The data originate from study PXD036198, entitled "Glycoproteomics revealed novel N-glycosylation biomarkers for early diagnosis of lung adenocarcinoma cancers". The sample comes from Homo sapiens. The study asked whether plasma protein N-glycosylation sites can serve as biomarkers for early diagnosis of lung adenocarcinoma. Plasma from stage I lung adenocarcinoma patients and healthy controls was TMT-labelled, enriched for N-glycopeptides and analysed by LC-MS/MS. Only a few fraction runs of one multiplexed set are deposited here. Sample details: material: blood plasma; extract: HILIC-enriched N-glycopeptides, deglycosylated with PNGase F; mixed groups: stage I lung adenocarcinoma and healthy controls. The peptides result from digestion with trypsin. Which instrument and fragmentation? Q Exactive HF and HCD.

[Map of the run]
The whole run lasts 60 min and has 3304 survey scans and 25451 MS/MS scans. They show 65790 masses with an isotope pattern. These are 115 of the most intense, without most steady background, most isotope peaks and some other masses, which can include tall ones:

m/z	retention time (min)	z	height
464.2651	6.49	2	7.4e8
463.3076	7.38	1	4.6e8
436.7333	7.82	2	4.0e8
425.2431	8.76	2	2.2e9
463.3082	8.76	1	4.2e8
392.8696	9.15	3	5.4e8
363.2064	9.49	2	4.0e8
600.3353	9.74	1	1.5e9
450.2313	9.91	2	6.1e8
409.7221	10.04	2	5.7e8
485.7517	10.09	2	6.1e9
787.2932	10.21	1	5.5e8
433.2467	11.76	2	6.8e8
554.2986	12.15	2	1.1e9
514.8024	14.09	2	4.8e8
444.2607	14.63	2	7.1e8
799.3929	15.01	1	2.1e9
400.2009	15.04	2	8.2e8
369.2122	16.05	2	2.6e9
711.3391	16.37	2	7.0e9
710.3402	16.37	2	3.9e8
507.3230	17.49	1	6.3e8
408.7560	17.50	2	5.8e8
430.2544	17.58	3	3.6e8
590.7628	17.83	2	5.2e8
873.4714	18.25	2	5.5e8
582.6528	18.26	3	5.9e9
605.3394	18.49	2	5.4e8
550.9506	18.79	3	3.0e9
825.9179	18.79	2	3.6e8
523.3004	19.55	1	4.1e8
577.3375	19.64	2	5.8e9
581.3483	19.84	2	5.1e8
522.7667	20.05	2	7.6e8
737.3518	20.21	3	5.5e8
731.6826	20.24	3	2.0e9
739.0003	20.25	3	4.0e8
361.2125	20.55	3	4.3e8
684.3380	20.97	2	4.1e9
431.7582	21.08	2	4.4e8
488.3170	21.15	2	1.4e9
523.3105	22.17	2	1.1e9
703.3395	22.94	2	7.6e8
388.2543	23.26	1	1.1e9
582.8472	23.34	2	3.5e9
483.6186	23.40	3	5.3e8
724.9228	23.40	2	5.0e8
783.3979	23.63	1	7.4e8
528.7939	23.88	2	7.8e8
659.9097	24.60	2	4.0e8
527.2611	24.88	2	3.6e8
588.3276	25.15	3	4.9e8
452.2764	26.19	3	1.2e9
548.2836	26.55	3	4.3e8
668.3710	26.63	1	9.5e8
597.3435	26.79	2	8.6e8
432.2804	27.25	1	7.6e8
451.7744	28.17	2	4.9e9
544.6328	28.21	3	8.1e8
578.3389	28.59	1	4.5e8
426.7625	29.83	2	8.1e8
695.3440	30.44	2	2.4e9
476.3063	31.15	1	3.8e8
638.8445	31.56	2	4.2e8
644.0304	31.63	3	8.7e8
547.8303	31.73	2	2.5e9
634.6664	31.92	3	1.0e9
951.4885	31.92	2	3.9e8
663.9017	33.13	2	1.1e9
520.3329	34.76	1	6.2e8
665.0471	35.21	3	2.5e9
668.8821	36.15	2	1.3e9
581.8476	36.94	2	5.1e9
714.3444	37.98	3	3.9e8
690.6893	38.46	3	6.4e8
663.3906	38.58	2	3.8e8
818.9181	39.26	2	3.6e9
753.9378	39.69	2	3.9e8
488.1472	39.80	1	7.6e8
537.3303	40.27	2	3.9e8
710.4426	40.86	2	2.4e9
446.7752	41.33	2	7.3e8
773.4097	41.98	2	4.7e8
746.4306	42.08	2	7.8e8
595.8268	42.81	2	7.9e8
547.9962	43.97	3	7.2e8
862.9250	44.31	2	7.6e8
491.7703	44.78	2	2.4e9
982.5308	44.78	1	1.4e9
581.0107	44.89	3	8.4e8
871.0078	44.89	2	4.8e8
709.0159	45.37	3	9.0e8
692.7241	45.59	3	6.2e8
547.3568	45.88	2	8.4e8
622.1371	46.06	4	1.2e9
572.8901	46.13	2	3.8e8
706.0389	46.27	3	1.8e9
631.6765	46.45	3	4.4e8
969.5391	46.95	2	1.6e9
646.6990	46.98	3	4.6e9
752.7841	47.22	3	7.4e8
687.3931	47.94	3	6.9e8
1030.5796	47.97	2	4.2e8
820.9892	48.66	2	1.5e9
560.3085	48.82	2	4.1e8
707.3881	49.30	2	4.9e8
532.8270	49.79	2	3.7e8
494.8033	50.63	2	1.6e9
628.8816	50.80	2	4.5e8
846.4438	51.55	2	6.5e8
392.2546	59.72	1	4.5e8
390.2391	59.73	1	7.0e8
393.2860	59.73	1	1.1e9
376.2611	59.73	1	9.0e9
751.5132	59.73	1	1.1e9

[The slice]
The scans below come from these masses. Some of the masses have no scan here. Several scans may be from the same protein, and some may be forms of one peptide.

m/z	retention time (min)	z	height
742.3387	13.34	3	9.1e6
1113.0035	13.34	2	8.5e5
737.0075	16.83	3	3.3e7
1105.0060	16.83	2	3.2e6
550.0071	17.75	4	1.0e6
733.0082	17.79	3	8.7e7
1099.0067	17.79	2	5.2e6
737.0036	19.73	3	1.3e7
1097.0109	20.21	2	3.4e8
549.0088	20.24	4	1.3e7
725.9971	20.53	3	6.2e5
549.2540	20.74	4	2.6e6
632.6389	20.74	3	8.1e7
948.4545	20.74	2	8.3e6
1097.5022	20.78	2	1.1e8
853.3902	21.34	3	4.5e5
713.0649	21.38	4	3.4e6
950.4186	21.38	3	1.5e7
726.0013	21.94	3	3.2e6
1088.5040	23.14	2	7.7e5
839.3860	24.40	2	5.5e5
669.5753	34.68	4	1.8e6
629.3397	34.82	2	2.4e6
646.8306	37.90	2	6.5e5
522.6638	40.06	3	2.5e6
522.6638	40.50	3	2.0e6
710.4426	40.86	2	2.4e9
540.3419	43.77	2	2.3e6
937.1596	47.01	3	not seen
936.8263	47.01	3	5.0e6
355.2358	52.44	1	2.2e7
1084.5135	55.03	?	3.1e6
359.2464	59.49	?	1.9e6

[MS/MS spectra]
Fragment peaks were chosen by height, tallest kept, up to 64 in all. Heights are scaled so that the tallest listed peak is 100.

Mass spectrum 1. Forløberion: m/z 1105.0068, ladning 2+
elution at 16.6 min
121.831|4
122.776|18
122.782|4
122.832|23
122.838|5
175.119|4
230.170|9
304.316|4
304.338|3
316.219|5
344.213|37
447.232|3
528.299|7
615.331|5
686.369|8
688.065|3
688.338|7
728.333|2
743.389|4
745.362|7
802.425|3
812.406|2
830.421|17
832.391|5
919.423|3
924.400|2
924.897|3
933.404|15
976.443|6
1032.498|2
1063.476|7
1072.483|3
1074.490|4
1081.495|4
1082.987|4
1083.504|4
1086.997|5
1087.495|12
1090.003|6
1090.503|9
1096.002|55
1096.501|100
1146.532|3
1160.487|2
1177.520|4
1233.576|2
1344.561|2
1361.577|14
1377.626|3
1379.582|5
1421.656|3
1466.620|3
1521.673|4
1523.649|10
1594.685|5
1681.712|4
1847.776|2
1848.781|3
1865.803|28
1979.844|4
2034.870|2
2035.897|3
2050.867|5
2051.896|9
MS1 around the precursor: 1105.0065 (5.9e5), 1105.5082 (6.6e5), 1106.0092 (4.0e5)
Assignments:
175.12 y1
447.23 y4
688.34 y7
745.36 y8
832.39 y9
919.42 y10
976.44 y11
1063.48 y12
1177.52 y13
1379.58 y14
1466.62 y15
1523.65 y16
1594.69 y17
1681.71 y18
1865.80 y20
933.40 y20++
344.21 b1
528.30 b3
615.33 b4
686.37 b5
743.39 b6
830.42 b7
1032.50 b8
1146.53 b9
1233.58 b10
1377.63 b12
1521.67 b14
728.33 y8-NH3
1160.49 y13-NH3
1361.58 y14-H2O
1847.78 y20-H2O
1848.78 y20-NH3
924.40 y20-H2O++
924.90 y20-NH3++
812.41 b7-H2O
316.22 a1
802.43 a7
1096.00 parent-H2O++
1096.50 parent-NH3++
230.17 tag ion
Top candidate: [+229.1629]-NPSSAGSW[+15.9949]NSGSSGPGSTGNR, 90%
Protein: Fibrinogen alpha chain (FGA, P02671)

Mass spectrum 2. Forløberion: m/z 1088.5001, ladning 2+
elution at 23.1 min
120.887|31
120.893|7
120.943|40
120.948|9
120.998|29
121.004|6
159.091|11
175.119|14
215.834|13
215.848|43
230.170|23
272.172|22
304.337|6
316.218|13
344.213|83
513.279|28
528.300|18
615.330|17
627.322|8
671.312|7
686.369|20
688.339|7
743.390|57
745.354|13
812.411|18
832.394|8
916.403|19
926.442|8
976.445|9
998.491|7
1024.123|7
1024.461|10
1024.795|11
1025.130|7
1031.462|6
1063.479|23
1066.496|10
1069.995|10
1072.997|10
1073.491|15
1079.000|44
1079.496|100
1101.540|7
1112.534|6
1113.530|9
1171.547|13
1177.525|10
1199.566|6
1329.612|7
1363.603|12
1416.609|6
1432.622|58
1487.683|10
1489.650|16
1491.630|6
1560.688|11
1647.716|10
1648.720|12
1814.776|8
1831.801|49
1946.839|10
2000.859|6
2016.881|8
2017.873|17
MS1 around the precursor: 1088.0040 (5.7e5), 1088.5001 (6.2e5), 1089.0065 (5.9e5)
Assignments: -
Top candidate: unknown

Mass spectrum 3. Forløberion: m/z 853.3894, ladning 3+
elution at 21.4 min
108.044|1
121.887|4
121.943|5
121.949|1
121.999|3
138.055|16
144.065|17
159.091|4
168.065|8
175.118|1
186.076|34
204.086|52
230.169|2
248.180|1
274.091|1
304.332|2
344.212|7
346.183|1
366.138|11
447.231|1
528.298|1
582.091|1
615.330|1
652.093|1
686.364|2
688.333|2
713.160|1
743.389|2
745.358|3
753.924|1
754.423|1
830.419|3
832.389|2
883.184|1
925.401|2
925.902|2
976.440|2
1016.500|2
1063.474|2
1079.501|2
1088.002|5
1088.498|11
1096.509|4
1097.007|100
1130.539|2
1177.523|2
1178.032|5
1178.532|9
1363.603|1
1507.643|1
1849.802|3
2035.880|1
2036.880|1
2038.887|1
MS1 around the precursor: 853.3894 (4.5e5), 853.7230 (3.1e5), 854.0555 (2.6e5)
Assignments:
175.12 y1
346.18 y3
447.23 y4
688.33 y7
745.36 y8
832.39 y9
976.44 y11
1063.47 y12
1177.52 y13
1363.60 y14
1507.64 y16
1849.80 y20
925.40 y20++
344.21 b1
528.30 b3
615.33 b4
686.36 b5
743.39 b6
830.42 b7
1016.50 b8
1130.54 b9
138.06 ox HexNAc fragment
144.07 ox HexNAc fragment
168.07 ox HexNAc-2H2O
186.08 ox HexNAc-H2O
204.09 ox HexNAc
366.14 ox HexHexNAc
1097.01 Y0++
159.09 imm(W)
230.17 tag ion
925.90 y20++ iso1
Top candidate: [+229.1629]-NPSSAGSWNSGSSGPGSTGNR with O-linked sugar of composition HexNAc1Hex1 (+365.132 Da) (unlocalised), 90%
Protein: Fibrinogen alpha chain (FGA, P02671)

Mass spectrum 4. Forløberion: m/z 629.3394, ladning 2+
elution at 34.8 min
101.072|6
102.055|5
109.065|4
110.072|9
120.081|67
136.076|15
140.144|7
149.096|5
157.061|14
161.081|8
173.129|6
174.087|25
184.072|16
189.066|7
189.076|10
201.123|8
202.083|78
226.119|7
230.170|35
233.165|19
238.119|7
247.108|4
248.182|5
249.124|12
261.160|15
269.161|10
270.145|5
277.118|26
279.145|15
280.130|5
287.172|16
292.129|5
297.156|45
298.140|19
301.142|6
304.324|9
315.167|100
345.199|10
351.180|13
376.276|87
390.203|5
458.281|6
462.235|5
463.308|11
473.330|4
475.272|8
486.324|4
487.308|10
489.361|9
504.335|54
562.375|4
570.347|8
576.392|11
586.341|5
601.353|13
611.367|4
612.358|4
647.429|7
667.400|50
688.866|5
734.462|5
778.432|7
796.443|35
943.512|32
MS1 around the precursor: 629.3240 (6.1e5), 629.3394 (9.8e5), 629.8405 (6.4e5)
Assignments:
376.28 y1
504.34 y2
667.40 y3
796.44 y4
943.51 y5
202.08 b2
315.17 b3
462.24 b4
486.32 y2-H2O
487.31 y2-NH3
778.43 y4-H2O
184.07 b2-H2O
297.16 b3-H2O
298.14 b3-NH3
174.09 a2
287.17 a3
173.13 internal SL-CO
201.12 internal SL
233.17 internal LF-CO
249.12 internal FE-CO
261.16 internal LF
277.12 internal FE
292.13 internal YQ
390.20 internal LFE
101.07 imm(Q)
102.06 imm(E)
120.08 imm(F)
136.08 imm(Y)
230.17 tag ion
Top candidate: NSLFEYQK[+229.1629], 99%
Protein: Fibrinogen alpha chain (FGA, P02671)

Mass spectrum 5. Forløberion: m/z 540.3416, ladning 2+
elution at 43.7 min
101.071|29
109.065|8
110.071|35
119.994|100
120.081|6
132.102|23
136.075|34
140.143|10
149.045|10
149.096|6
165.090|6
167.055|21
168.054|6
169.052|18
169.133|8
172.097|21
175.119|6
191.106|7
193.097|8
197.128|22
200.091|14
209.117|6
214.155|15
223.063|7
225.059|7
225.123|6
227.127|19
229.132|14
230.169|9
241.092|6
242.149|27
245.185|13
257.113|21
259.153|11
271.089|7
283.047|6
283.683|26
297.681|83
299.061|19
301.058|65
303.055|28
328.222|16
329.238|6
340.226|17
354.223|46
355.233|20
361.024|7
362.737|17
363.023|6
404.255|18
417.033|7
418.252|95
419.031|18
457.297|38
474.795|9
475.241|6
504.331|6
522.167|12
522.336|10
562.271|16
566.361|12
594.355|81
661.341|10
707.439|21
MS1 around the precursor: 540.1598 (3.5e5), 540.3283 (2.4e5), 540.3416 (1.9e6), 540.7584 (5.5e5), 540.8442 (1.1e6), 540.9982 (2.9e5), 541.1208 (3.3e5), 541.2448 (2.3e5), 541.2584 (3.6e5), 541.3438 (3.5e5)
Assignments:
132.10 y1
245.19 y2
329.24 b1
457.30 b2
594.36 b3
707.44 b4
354.22 b4++
418.25 b5++
474.80 b6++
355.23 y3-H2O
566.36 a3
101.07 imm(Q)
110.07 imm(H)
230.17 tag ion
Top candidate: [+229.1629]-VQHIQLL, 98%
Protein: Fibrinogen alpha chain (FGA, P02671)

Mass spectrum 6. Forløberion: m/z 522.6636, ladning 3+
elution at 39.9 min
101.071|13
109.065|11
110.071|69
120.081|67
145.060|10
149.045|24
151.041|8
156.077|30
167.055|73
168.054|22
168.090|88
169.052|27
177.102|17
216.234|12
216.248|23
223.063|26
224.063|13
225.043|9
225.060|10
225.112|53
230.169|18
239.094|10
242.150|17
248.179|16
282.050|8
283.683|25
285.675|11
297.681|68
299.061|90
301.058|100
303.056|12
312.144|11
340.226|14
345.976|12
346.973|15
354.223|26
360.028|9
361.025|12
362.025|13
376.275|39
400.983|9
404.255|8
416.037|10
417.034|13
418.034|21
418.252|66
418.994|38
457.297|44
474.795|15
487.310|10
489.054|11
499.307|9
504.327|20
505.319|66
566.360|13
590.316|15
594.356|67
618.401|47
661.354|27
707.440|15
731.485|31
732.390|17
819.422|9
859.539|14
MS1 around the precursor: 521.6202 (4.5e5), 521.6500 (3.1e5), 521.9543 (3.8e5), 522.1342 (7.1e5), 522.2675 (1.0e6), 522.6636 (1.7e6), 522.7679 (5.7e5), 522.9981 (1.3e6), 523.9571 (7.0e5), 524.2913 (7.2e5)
Relative to scan 5, this peptide measures about 486.30 Da heavier. Recurring here: scan 5's b2, b3, b4, b4++, b5++ and b6++. Shifted by that mass: that scan's y1 to 618.40 (y3 here), y2 to 731.49 (y4 here).
Assignments:
376.28 y1
505.32 y2
618.40 y3
731.49 y4
859.54 y5
457.30 b2
594.36 b3
297.68 b3++
707.44 b4
354.22 b4++
418.25 b5++
474.80 b6++
487.31 y2-H2O
566.36 a3
101.07 imm(Q)
110.07 imm(H)
230.17 tag ion
Top candidate: [+229.1629]-VQHIQLLQ[+0.9840]K[+229.1629], 99%
Protein: Fibrinogen alpha chain (FGA, P02671)

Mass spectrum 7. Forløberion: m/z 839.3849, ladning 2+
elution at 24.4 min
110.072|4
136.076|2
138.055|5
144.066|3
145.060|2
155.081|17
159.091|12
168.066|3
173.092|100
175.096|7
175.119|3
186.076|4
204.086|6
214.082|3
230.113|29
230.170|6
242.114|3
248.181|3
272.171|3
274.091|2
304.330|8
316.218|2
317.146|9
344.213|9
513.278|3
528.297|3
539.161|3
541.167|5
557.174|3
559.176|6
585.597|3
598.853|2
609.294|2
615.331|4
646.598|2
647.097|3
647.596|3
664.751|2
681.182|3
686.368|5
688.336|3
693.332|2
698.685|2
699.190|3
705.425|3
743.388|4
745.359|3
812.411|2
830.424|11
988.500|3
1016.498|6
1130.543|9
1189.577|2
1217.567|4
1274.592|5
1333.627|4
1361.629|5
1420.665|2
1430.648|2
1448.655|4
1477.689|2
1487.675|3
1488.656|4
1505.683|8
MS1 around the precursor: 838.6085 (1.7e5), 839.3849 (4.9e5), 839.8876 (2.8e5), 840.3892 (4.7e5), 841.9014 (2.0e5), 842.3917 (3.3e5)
Compared with scan 1, this peptide measures about 531.24 Da lighter. The peaks in common include scan 1's b1, b3, b4, b5, b6 and b7.
Assignments:
173.09 y2
230.11 y3
317.15 y4
344.21 b1
528.30 b3
615.33 b4
686.37 b5
743.39 b6
830.42 b7
1016.50 b8
1130.54 b9
1217.57 b10
1274.59 b11
1361.63 b12
1448.66 b13
1505.68 b14
155.08 y2-H2O
812.41 b7-H2O
1430.65 b13-H2O
1487.68 b14-H2O
1488.66 b14-NH3
316.22 a1
988.50 a8
1189.58 a10
1333.63 a12
1420.67 a13
1477.69 a14
145.06 internal GS
242.11 internal SGP
159.09 imm(W)
230.17 tag ion
Top candidate: [+229.1629]-NPSSAGSWNSGSSGPG, 99%
Protein: Fibrinogen alpha chain (FGA, P02671)

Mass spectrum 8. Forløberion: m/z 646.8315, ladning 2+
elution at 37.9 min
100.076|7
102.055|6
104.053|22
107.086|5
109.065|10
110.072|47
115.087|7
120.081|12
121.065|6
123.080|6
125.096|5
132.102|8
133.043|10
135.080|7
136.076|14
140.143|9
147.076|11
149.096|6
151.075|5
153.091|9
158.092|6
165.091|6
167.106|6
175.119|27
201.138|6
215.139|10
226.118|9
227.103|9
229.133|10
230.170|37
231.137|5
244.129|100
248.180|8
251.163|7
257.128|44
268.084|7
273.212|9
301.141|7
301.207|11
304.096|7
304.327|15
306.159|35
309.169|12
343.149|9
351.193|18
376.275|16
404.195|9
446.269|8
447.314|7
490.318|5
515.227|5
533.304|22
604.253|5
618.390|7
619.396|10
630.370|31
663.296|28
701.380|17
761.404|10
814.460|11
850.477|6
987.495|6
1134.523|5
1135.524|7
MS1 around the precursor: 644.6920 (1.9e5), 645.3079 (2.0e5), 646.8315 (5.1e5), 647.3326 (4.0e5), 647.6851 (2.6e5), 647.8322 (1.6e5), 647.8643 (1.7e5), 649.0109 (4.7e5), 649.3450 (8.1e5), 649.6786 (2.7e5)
Assignments:
175.12 y1
306.16 y2
663.30 y5
301.21 b1
630.37 b4
761.40 b5
987.50 b7
158.09 y1-NH3
515.23 y4-NH3
273.21 a1
104.05 imm(M)
230.17 tag ion
Top candidate: [+229.1629]-ALTDMPQ[+0.9840]MR, 98%
Protein: Fibrinogen alpha chain (FGA, P02671)

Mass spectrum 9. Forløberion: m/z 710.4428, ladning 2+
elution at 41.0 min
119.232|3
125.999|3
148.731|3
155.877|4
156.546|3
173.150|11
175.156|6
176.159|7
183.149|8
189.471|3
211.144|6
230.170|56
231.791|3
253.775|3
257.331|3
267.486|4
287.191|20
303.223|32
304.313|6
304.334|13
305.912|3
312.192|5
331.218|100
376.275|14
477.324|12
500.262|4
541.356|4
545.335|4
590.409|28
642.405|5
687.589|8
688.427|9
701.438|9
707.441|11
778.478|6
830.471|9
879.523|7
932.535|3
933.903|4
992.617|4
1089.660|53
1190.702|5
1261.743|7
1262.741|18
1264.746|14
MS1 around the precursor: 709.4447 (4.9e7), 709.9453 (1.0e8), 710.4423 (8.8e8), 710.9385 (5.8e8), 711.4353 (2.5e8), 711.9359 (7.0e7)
Assignments:
376.28 y1
477.32 y2
590.41 y3
331.22 b1
541.36 b3
642.41 b4
303.22 a1
312.19 internal PLT
230.17 tag ion
Top candidate: [+229.1629]-TPLTAN[+0.9840]ITK[+229.1629] picked at isotope +2, 70% or [+229.1629]-TPLTANITK[+229.1629] picked at isotope +3, 20%
The extra dalton could be deamidation or an isotope peak.
Protein: Immunoglobulin alpha-2 heavy chain (P0DOX2) (or a close relative)

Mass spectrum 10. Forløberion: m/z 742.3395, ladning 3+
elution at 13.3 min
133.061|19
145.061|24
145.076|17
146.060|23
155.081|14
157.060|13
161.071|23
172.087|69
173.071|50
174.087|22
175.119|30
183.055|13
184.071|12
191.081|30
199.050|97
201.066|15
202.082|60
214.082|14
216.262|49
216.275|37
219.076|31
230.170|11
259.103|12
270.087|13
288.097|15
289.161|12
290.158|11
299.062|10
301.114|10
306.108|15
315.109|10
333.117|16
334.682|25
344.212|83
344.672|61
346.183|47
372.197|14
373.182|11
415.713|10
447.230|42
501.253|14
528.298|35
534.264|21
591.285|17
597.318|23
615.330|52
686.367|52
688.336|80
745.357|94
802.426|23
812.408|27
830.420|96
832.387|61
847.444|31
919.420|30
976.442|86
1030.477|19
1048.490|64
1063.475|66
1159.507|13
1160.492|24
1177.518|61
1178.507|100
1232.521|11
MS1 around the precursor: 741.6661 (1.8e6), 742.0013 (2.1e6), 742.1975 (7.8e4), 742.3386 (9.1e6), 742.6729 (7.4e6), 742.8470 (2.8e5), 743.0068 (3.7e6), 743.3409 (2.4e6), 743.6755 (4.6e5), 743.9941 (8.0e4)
Compared with scan 1, the neutral mass is about 16.00 Da heavier. Shared peaks include that scan's y4, y7, y8, y9, y10, y11, y12 and y13. Shifted by that mass: scan 1's b8 to 1048.49.
Assignments:
175.12 y1
289.16 y2
346.18 y3
447.23 y4
534.26 y5
591.29 y6
688.34 y7
344.67 y7++
745.36 y8
373.18 y8++
832.39 y9
919.42 y10
976.44 y11
1063.48 y12
1177.52 y13
344.21 b1
528.30 b3
615.33 b4
686.37 b5
830.42 b7
1048.49 b8
1159.51 y13-H2O
1160.49 y13-NH3
597.32 b4-H2O
812.41 b7-H2O
1030.48 b8-H2O
802.43 a7
145.06 internal GS
155.08 internal GP
174.09 internal NS-CO
184.07 internal NS-H2O
202.08 internal NS
259.10 internal NSG
288.10 internal SW[+31.9898]-H2O
306.11 internal SW[+31.9898]
333.12 internal W[+31.9898]N
230.17 tag ion
Top candidate: [+229.1629]-NPSSAGSW[+31.9898]NSGSSGPGSTGNR, 90%
Protein: Fibrinogen alpha chain (FGA, P02671)

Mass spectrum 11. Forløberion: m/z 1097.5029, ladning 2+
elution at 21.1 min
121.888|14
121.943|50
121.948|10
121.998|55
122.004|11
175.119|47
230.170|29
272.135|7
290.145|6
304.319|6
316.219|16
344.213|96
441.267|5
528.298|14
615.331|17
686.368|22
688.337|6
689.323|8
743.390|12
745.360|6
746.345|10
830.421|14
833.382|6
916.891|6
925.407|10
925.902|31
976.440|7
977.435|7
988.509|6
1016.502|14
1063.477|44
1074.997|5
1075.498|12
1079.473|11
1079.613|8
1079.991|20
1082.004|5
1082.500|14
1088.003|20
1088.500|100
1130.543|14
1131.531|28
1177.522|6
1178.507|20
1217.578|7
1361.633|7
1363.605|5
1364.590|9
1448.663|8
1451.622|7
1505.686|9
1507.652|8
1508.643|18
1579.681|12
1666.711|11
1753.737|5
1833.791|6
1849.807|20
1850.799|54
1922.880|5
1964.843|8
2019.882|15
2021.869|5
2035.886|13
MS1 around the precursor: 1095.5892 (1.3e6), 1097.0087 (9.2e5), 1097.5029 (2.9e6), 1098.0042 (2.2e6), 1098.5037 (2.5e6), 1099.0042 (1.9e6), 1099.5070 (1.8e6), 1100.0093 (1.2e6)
Relative to scan 1, this peptide measures about 15.01 Da lighter. Shared peaks include scan 1's b1, b3, b4, b5, b6, b7 and y1. Shifted by that mass: that scan's y14 to 1364.59, y15 to 1451.62, y16 to 1508.64, y17 to 1579.68, y18 to 1666.71.
Assignments:
175.12 y1
290.15 y2
689.32 y7
746.35 y8
833.38 y9
977.44 y11
1178.51 y13
1364.59 y14
1451.62 y15
1508.64 y16
1579.68 y17
1666.71 y18
1753.74 y19
1850.80 y20
925.90 y20++
344.21 b1
441.27 b2
528.30 b3
615.33 b4
686.37 b5
743.39 b6
830.42 b7
1016.50 b8
1130.54 b9
1217.58 b10
1361.63 b12
1448.66 b13
1505.69 b14
2019.88 b20
272.14 y2-H2O
916.89 y20-H2O++
316.22 a1
988.51 a8
1088.50 parent-H2O++
230.17 tag ion
Top candidate: [+229.1629]-NPSSAGSWNSGSSGPGSTGN[+0.9840]R, 98%
Protein: Fibrinogen alpha chain (FGA, P02671)

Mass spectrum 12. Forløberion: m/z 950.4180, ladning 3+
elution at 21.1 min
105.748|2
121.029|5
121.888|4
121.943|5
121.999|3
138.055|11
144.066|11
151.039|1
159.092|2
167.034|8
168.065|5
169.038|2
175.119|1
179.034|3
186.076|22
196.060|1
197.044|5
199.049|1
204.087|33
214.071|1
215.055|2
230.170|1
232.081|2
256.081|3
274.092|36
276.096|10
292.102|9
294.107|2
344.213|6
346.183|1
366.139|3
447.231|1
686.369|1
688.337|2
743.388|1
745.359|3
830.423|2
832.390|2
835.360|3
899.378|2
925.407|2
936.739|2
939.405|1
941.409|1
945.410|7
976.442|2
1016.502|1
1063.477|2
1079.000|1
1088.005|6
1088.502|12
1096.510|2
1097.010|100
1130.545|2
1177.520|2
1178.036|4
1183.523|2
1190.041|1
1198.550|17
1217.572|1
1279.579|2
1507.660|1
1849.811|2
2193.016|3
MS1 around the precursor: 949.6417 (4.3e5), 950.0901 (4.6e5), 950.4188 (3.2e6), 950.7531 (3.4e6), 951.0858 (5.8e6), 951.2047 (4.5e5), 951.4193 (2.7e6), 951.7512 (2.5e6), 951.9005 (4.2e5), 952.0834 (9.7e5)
Assignments:
175.12 y1
346.18 y3
447.23 y4
688.34 y7
745.36 y8
832.39 y9
976.44 y11
1063.48 y12
1177.52 y13
1507.66 y16
1849.81 y20
925.41 y20++
344.21 b1
686.37 b5
743.39 b6
830.42 b7
1016.50 b8
1130.55 b9
1217.57 b10
138.06 ox HexNAc fragment
144.07 ox HexNAc fragment
168.07 ox HexNAc-2H2O
186.08 ox HexNAc-H2O
204.09 ox HexNAc
274.09 ox NeuAc-H2O
292.10 ox NeuAc
366.14 ox HexHexNAc
1097.01 Y0++
1198.55 Y1++
2193.02 Y0
159.09 imm(W)
230.17 tag ion
Top candidate: [+229.1629]-NPSSAGSWNSGSSGPGSTGNR + O-linked sugar of composition HexNAc1Hex1NeuAc1 (+656.228 Da) (site open), 90%
Protein: Fibrinogen alpha chain (FGA, P02671)

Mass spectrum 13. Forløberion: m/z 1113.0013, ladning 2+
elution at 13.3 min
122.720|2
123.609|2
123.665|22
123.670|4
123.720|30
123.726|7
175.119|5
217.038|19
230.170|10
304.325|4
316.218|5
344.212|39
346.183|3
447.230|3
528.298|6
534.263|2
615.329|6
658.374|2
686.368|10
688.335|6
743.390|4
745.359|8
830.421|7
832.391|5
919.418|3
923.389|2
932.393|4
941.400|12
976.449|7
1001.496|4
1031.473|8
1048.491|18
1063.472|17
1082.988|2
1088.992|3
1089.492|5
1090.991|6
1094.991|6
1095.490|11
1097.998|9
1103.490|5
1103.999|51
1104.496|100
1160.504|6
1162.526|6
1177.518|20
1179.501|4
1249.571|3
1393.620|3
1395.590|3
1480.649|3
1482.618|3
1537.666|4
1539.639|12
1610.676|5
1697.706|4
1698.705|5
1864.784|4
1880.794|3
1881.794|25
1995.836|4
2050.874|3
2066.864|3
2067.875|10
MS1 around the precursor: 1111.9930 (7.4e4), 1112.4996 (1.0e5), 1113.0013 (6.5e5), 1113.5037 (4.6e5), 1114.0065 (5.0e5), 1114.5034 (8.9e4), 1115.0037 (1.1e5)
Same neutral mass as scan 10, at another charge and at about the same time. Recurring here: scan 10's y5, y7, y8, y9, y10, y11, y12 and y13.
Assignments:
175.12 y1
346.18 y3
447.23 y4
534.26 y5
688.34 y7
745.36 y8
832.39 y9
919.42 y10
976.45 y11
1063.47 y12
1177.52 y13
1395.59 y14
1482.62 y15
1539.64 y16
1610.68 y17
1697.71 y18
1881.79 y20
941.40 y20++
344.21 b1
528.30 b3
615.33 b4
686.37 b5
743.39 b6
830.42 b7
1048.49 b8
1162.53 b9
1249.57 b10
1393.62 b12
1480.65 b13
1537.67 b14
2050.87 b20
1160.50 y13-NH3
1864.78 y20-NH3
932.39 y20-H2O++
1031.47 b8-NH3
316.22 a1
658.37 a5
1104.00 parent-H2O++
1104.50 parent-NH3++
230.17 tag ion
1698.71 y18 iso1
Top candidate: [+229.1629]-NPSSAGSW[+31.9898]NSGSSGPGSTGNR, 90%
Protein: Fibrinogen alpha chain (FGA, P02671)

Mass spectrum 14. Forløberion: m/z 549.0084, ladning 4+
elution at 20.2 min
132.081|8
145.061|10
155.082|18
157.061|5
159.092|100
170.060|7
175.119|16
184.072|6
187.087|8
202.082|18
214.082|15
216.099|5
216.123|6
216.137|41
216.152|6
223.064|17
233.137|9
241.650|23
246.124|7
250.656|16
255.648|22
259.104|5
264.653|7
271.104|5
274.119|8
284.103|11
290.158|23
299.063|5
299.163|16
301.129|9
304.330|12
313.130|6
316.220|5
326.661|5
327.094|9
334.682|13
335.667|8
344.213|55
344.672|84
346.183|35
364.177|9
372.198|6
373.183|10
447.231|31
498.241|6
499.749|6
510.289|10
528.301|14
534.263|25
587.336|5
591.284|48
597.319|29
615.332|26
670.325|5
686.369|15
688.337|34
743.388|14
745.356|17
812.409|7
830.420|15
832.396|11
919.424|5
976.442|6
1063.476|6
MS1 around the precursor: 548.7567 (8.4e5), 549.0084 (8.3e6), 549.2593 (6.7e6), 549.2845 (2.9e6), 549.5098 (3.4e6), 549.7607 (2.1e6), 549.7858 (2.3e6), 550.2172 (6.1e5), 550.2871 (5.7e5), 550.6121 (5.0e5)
Against scan 11, the neutral mass is about 0.99 Da lighter. The peaks in common include that scan's b1, b3, b4, b5, b6, b7 and y1. Moved by the same mass: scan 11's y7 to 688.34, y8 to 745.36, y9 to 832.40, y11 to 976.44.
Assignments:
175.12 y1
346.18 y3
447.23 y4
534.26 y5
591.28 y6
688.34 y7
344.67 y7++
745.36 y8
373.18 y8++
832.40 y9
919.42 y10
976.44 y11
1063.48 y12
344.21 b1
528.30 b3
615.33 b4
686.37 b5
743.39 b6
830.42 b7
670.33 y7-H2O
335.67 y7-H2O++
364.18 y8-H2O++
510.29 b3-H2O
597.32 b4-H2O
812.41 b7-H2O
316.22 a1
587.34 a4
145.06 internal GS
155.08 internal GP
184.07 internal NS-H2O
202.08 internal NS
216.10 internal SAG
246.12 internal SW-CO
259.10 internal NSG
274.12 internal SW
301.13 internal WN
159.09 imm(W)
Top candidate: [+229.1629]-NPSSAGSWNSGSSGPGSTGNR, 99%
Protein: Fibrinogen alpha chain (FGA, P02671)

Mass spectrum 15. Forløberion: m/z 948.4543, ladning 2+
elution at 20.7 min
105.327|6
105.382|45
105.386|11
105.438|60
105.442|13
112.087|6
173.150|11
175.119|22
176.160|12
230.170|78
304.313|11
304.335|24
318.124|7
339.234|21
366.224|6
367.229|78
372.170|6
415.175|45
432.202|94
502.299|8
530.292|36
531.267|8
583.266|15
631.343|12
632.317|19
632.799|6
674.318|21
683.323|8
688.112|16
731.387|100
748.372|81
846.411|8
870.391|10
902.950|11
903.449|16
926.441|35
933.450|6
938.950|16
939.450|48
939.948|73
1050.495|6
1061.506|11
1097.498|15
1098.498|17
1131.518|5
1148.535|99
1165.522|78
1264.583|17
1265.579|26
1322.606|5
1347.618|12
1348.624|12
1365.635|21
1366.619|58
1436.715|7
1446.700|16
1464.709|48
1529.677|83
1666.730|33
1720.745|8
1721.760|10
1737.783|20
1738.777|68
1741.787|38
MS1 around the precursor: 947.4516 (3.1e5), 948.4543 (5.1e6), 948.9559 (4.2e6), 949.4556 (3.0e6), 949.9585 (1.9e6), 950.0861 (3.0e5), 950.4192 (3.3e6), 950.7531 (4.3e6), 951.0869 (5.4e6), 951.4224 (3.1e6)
Assignments:
175.12 y1
432.20 y3
531.27 y4
632.32 y5
731.39 y6
846.41 y7
1061.51 y9
1148.54 y10
367.23 b1
530.29 b2
631.34 b3
318.12 y2-NH3
415.18 y3-NH3
1131.52 y10-NH3
339.23 a1
502.30 a2
112.09 imm(R-NH3)
230.17 tag ion
Top candidate: [+229.1629]-HYTN[+0.9840]SSQDVTVPC[+57.0215]R picked at isotope +2, 90%
Protein: Immunoglobulin alpha-2 heavy chain (P0DOX2) (or a close relative)

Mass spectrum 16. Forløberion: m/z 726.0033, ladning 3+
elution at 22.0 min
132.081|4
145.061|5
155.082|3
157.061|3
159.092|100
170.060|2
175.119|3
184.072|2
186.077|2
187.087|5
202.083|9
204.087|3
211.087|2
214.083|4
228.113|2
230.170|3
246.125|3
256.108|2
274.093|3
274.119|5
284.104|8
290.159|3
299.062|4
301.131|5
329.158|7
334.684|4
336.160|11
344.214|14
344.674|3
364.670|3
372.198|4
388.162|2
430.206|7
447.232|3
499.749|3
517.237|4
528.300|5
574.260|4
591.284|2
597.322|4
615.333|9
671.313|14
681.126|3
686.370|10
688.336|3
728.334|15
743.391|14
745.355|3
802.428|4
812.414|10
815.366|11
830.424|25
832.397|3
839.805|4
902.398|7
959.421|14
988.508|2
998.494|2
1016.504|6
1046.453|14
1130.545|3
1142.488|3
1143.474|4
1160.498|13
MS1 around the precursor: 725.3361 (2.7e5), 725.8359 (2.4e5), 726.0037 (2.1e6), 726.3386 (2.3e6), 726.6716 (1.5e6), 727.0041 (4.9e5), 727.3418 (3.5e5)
Assignments: -
Top candidate: no confident match

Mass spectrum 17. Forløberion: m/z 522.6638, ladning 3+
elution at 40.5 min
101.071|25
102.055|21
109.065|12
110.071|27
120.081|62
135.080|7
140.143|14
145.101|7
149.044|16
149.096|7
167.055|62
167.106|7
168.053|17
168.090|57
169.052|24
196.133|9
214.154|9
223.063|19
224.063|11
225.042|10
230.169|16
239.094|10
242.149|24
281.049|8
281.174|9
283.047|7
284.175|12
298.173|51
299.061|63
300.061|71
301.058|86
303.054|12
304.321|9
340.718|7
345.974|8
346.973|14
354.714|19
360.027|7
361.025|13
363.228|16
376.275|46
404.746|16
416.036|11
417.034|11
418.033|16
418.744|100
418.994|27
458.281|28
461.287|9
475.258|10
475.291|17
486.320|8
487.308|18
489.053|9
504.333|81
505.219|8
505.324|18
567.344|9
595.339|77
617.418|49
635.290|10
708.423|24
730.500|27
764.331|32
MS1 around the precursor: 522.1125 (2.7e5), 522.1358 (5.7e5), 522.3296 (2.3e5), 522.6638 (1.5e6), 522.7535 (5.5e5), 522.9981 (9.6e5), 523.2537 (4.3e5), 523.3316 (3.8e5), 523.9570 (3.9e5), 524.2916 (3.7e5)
Assignments:
376.28 y1
504.33 y2
617.42 y3
730.50 y4
486.32 y6++
458.28 b2
595.34 b3
298.17 b3++
708.42 b4
354.71 b4++
418.74 b5++
475.29 b6++
487.31 y2-NH3
567.34 a3
101.07 imm(Q)
110.07 imm(H)
230.17 tag ion
Top candidate: [+229.1629]-VQ[+0.9840]HIQLLQK[+229.1629], 98%
Protein: Fibrinogen alpha chain (FGA, P02671)

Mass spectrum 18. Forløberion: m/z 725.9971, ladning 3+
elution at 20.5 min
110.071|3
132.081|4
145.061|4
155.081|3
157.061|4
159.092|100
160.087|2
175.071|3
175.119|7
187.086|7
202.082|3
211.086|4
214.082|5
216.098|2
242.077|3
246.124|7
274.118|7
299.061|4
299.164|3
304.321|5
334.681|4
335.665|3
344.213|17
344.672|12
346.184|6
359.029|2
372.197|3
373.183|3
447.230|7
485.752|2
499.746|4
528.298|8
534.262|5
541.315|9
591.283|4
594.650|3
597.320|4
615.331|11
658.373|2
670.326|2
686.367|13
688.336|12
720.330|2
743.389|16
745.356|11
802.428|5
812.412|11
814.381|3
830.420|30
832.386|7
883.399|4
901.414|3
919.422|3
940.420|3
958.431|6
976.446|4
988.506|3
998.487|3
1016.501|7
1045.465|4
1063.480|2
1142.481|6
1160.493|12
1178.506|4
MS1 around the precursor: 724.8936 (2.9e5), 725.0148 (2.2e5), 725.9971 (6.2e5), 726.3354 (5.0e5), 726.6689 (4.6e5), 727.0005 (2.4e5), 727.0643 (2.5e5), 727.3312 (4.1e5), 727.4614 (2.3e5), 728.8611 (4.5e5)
Compared with scan 14, this peptide measures about 17.04 Da lighter. The peaks in common include scan 14's y7, y7++, y8, y8++, y9, y10, y11 and y12.
Assignments:
175.12 y1
346.18 y3
447.23 y4
534.26 y5
591.28 y6
688.34 y7
344.67 y7++
745.36 y8
373.18 y8++
832.39 y9
919.42 y10
976.45 y11
1063.48 y12
1160.49 y13
344.21 b1
528.30 b3
615.33 b4
686.37 b5
743.39 b6
830.42 b7
1016.50 b8
670.33 y7-H2O
335.67 y7-H2O++
814.38 y9-H2O
901.41 y10-H2O
958.43 y11-H2O
1045.47 y12-H2O
1142.48 y13-H2O
597.32 b4-H2O
812.41 b7-H2O
998.49 b8-H2O
658.37 a5
802.43 a7
988.51 a8
720.33 parent-NH3+++
145.06 internal GS
155.08 internal GP
157.06 internal SS-H2O
175.07 internal SS
216.10 internal SAG
242.08 internal N[-17.0265]SG
246.12 internal SW-CO
274.12 internal SW
159.09 imm(W)
Top candidate: [+229.1629]-NPSSAGSWN[-17.0265]SGSSGPGSTGNR, 90%
Protein: Fibrinogen alpha chain (FGA, P02671)

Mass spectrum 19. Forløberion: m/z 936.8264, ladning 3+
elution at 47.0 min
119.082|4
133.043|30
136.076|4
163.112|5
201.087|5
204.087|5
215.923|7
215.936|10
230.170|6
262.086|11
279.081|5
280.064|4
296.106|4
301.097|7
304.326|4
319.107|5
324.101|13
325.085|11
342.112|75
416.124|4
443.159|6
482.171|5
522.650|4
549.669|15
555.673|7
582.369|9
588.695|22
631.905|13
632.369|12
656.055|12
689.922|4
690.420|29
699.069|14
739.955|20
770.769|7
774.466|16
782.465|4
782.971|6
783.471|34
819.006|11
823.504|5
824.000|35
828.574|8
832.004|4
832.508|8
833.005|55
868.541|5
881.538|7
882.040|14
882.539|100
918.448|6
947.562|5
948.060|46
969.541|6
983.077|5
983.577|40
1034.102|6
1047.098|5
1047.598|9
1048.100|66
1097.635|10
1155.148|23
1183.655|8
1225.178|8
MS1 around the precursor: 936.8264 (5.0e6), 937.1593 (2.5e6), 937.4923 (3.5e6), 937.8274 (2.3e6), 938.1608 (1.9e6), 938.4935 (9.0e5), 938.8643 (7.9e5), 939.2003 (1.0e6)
Assignments:
342.11 y2
443.16 y3
828.57 b4
582.37 b7++
324.10 y2-H2O
482.17 y4-H2O
1225.18 b20-NH3++
133.04 imm(C(cam))
136.08 imm(Y)
230.17 tag ion
Top candidate: [+229.1629]-LAGK[+229.1629]PTHINVSVVM[+15.9949]AEADGTC[+57.0215]Y picked at isotope +1, 35% or [+229.1629]-LAGK[+229.1629]PTHIN[+0.9840]VSVVM[+15.9949]AEADGTC[+57.0215]Y, 25%
The extra dalton could be deamidation or an isotope peak.
Protein: Immunoglobulin alpha-2 heavy chain (P0DOX2), if the peptide is right

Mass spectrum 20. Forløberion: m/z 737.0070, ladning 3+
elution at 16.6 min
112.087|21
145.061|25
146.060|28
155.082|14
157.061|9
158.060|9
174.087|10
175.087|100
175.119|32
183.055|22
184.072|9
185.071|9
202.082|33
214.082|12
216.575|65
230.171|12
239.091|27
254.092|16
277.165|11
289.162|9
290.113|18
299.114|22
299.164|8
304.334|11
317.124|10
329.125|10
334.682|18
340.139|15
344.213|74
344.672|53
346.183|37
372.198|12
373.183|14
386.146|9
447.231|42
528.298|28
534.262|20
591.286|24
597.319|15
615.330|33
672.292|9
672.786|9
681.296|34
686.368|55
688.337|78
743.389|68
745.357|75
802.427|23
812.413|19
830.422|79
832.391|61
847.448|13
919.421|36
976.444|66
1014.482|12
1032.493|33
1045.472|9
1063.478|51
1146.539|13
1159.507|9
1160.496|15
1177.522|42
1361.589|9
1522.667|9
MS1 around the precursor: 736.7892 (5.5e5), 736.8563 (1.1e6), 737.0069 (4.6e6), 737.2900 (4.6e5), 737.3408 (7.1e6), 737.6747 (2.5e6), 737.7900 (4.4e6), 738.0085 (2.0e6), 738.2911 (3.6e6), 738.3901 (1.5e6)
The same neutral mass as scan 1, at another charge and at about the same time. The peaks in common include that scan's y4, y7, y8, y9, y10, y11, y12 and y13.
Assignments:
175.12 y1
289.16 y2
346.18 y3
447.23 y4
534.26 y5
591.29 y6
688.34 y7
344.67 y7++
745.36 y8
373.18 y8++
832.39 y9
919.42 y10
976.44 y11
1063.48 y12
1177.52 y13
344.21 b1
528.30 b3
615.33 b4
686.37 b5
743.39 b6
830.42 b7
1032.49 b8
1146.54 b9
1045.47 y12-H2O
1159.51 y13-H2O
1160.50 y13-NH3
1361.59 y14-H2O
681.30 y14-H2O++
597.32 b4-H2O
812.41 b7-H2O
1014.48 b8-H2O
802.43 a7
145.06 internal GS
155.08 internal GP
174.09 internal NS-CO
184.07 internal NS-H2O
202.08 internal NS
290.11 internal SW[+15.9949]
317.12 internal W[+15.9949]N
112.09 imm(R-NH3)
230.17 tag ion
Top candidate: [+229.1629]-NPSSAGSW[+15.9949]NSGSSGPGSTGNR, 90%
Protein: Fibrinogen alpha chain (FGA, P02671)

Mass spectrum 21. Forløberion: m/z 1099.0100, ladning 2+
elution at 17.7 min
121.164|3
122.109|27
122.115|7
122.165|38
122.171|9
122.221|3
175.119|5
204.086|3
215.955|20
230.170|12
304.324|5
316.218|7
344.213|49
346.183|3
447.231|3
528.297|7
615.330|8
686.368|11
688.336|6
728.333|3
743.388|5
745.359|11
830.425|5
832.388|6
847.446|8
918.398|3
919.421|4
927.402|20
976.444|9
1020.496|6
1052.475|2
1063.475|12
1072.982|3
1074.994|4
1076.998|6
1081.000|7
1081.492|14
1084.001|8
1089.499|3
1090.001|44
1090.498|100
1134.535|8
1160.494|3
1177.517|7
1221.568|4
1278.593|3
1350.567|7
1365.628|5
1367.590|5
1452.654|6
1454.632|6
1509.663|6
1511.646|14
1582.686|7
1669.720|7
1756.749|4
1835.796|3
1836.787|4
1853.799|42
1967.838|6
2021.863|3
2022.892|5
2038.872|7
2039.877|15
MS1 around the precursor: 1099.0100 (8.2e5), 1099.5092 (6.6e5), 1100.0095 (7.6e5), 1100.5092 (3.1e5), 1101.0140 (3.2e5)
Relative to scan 14, the neutral mass is about 4.00 Da heavier. Shared peaks include that scan's y3, y4, y7, y8, y9, y10, y11 and y12.
Assignments:
175.12 y1
346.18 y3
447.23 y4
688.34 y7
745.36 y8
832.39 y9
919.42 y10
976.44 y11
1063.48 y12
1177.52 y13
1367.59 y14
1454.63 y15
1511.65 y16
1582.69 y17
1669.72 y18
1756.75 y19
1853.80 y20
927.40 y20++
344.21 b1
528.30 b3
615.33 b4
686.37 b5
743.39 b6
830.43 b7
1020.50 b8
1134.54 b9
1221.57 b10
1278.59 b11
1365.63 b12
1452.65 b13
1509.66 b14
2022.89 b20
728.33 y8-NH3
1160.49 y13-NH3
1350.57 y14-NH3
1835.80 y20-H2O
1836.79 y20-NH3
918.40 y20-H2O++
316.22 a1
1090.00 parent-H2O++
1090.50 parent-NH3++
230.17 tag ion
Top candidate: [+229.1629]-NPSSAGSW[+3.9949]NSGSSGPGSTGNR, 90%
Protein: Fibrinogen alpha chain (FGA, P02671)

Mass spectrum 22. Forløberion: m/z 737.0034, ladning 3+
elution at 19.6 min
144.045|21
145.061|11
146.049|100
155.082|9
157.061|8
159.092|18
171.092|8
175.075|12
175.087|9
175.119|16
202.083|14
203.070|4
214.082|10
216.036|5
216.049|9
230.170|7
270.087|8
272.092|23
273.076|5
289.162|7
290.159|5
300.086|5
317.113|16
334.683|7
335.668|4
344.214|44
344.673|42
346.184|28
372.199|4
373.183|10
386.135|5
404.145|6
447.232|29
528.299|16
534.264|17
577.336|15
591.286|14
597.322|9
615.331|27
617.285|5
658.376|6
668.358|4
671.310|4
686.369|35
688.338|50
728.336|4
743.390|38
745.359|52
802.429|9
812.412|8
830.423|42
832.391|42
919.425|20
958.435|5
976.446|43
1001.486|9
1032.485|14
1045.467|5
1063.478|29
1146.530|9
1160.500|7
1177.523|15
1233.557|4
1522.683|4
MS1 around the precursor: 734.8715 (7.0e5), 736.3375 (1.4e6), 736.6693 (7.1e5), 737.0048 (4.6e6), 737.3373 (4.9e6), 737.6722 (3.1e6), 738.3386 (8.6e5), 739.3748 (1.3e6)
The same neutral mass as scan 1, in a different charge state, but 3 min later. Shared peaks include scan 1's y4, y7, y8, y9, y10, y11, y12 and y13.
Assignments:
175.12 y1
289.16 y2
346.18 y3
447.23 y4
534.26 y5
591.29 y6
688.34 y7
344.67 y7++
745.36 y8
373.18 y8++
832.39 y9
919.43 y10
976.45 y11
1063.48 y12
1177.52 y13
344.21 b1
528.30 b3
615.33 b4
686.37 b5
743.39 b6
830.42 b7
1146.53 b9
671.31 y7-NH3
335.67 y7-H2O++
728.34 y8-NH3
958.44 y11-H2O
1045.47 y12-H2O
1160.50 y13-NH3
597.32 b4-H2O
668.36 b5-H2O
812.41 b7-H2O
658.38 a5
802.43 a7
145.06 internal GS
155.08 internal GP
202.08 internal NS
159.09 imm(W)
230.17 tag ion
Top candidate: [+229.1629]-NPSSAGSW[+15.9949]NSGSSGPGSTGNR, 90%
Protein: Fibrinogen alpha chain (FGA, P02671)

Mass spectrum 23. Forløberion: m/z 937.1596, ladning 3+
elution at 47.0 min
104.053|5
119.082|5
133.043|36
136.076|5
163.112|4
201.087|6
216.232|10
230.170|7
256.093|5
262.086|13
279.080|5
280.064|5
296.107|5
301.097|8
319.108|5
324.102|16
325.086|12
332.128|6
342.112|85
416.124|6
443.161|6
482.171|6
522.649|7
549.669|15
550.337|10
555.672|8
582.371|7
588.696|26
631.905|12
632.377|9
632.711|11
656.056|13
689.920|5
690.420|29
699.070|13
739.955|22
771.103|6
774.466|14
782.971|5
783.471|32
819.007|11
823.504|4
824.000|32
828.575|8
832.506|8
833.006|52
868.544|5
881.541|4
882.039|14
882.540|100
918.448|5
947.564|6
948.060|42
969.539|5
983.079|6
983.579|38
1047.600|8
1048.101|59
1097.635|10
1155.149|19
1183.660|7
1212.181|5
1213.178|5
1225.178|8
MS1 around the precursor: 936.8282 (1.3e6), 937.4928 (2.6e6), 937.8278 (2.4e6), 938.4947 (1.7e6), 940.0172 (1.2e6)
Assignments:
342.11 y2
443.16 y3
828.58 b4
582.37 b7++
324.10 y2-H2O
482.17 y4-H2O
1225.18 b20-NH3++
104.05 imm(M)
133.04 imm(C(cam))
136.08 imm(Y)
230.17 tag ion
Top candidate: [+229.1629]-LAGK[+229.1629]PTHINVSVVM[+15.9949]AEADGTC[+57.0215]Y picked at isotope +2, 40% or [+229.1629]-LAGK[+229.1629]PTHIN[+0.9840]VSVVM[+15.9949]AEADGTC[+57.0215]Y picked at isotope +1, 15%
The extra dalton could be deamidation or an isotope peak.
Protein: Immunoglobulin alpha-2 heavy chain (P0DOX2), if the peptide is right

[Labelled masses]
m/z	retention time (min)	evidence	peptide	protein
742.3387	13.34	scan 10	[+229.1629]-NPSSAGSW[+31.9898]NSGSSGPGSTGNR	FGA
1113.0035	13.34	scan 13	[+229.1629]-NPSSAGSW[+31.9898]NSGSSGPGSTGNR	FGA
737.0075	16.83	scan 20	[+229.1629]-NPSSAGSW[+15.9949]NSGSSGPGSTGNR	FGA
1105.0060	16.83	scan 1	[+229.1629]-NPSSAGSW[+15.9949]NSGSSGPGSTGNR	FGA
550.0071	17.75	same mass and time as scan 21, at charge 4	[+229.1629]-NPSSAGSW[+3.9949]NSGSSGPGSTGNR	FGA
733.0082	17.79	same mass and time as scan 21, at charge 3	[+229.1629]-NPSSAGSW[+3.9949]NSGSSGPGSTGNR	FGA
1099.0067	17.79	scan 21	[+229.1629]-NPSSAGSW[+3.9949]NSGSSGPGSTGNR	FGA
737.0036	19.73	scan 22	[+229.1629]-NPSSAGSW[+15.9949]NSGSSGPGSTGNR	FGA
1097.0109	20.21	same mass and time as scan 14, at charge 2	[+229.1629]-NPSSAGSWNSGSSGPGSTGNR	FGA
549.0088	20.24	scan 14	[+229.1629]-NPSSAGSWNSGSSGPGSTGNR	FGA
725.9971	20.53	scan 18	[+229.1629]-NPSSAGSWN[-17.0265]SGSSGPGSTGNR	FGA
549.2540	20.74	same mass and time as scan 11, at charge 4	[+229.1629]-NPSSAGSWNSGSSGPGSTGN[+0.9840]R	FGA
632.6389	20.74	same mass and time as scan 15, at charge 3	[+229.1629]-HYTN[+0.9840]SSQDVTVPC[+57.0215]R picked at isotope +2	Immunoglobulin alpha-2 heavy chain (P0DOX2) (or a close relative)
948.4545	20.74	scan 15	[+229.1629]-HYTN[+0.9840]SSQDVTVPC[+57.0215]R picked at isotope +2	Immunoglobulin alpha-2 heavy chain (P0DOX2) (or a close relative)
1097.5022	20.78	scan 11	[+229.1629]-NPSSAGSWNSGSSGPGSTGN[+0.9840]R	FGA
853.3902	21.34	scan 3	[+229.1629]-NPSSAGSWNSGSSGPGSTGNR, carrying O-linked sugar of composition HexNAc1Hex1 (+365.132 Da) at an undetermined site	FGA
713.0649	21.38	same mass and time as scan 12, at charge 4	[+229.1629]-NPSSAGSWNSGSSGPGSTGNR, carrying O-linked sugar of composition HexNAc1Hex1NeuAc1 (+656.228 Da) at an undetermined site	FGA
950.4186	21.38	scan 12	[+229.1629]-NPSSAGSWNSGSSGPGSTGNR with O-linked sugar of composition HexNAc1Hex1NeuAc1 (+656.228 Da); the site is not settled	FGA
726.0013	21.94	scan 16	unassigned	-
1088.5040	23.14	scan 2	unassigned	-
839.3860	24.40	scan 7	[+229.1629]-NPSSAGSWNSGSSGPG	FGA
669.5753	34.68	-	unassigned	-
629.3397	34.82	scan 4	NSLFEYQK[+229.1629]	FGA
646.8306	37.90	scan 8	[+229.1629]-ALTDMPQ[+0.9840]MR	FGA
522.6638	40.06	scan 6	[+229.1629]-VQHIQLLQ[+0.9840]K[+229.1629]	FGA
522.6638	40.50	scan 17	[+229.1629]-VQ[+0.9840]HIQLLQK[+229.1629]	FGA
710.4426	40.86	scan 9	[+229.1629]-TPLTAN[+0.9840]ITK[+229.1629] picked at isotope +2 (uncertain)	Immunoglobulin alpha-2 heavy chain (P0DOX2) (or a close relative)
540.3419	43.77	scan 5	[+229.1629]-VQHIQLL	FGA
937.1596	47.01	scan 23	[+229.1629]-LAGK[+229.1629]PTHINVSVVM[+15.9949]AEADGTC[+57.0215]Y picked at isotope +2 (only a guess)	Immunoglobulin alpha-2 heavy chain (P0DOX2), if the peptide is right
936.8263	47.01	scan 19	[+229.1629]-LAGK[+229.1629]PTHINVSVVM[+15.9949]AEADGTC[+57.0215]Y picked at isotope +1 (only a guess)	Immunoglobulin alpha-2 heavy chain (P0DOX2), if the peptide is right
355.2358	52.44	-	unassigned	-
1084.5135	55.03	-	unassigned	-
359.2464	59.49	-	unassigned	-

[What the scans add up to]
- Scans 1, 3, 4, 5, 6, 7, 8, 10, 11, 12, 13, 14, 17, 18, 20, 21 and 22: 6 peptides of Fibrinogen alpha chain (FGA, P02671). These scans cover residues 90-97, 149-157, 250-258 and 288-308 of its 866 residues.
- Scans 9 and 15: 2 peptides of Immunoglobulin alpha-2 heavy chain (P0DOX2). These scans cover residues 204-217 and 315-323 of its 455 residues. Each could also come from a close relative. Scans 19 and 23 may belong here too.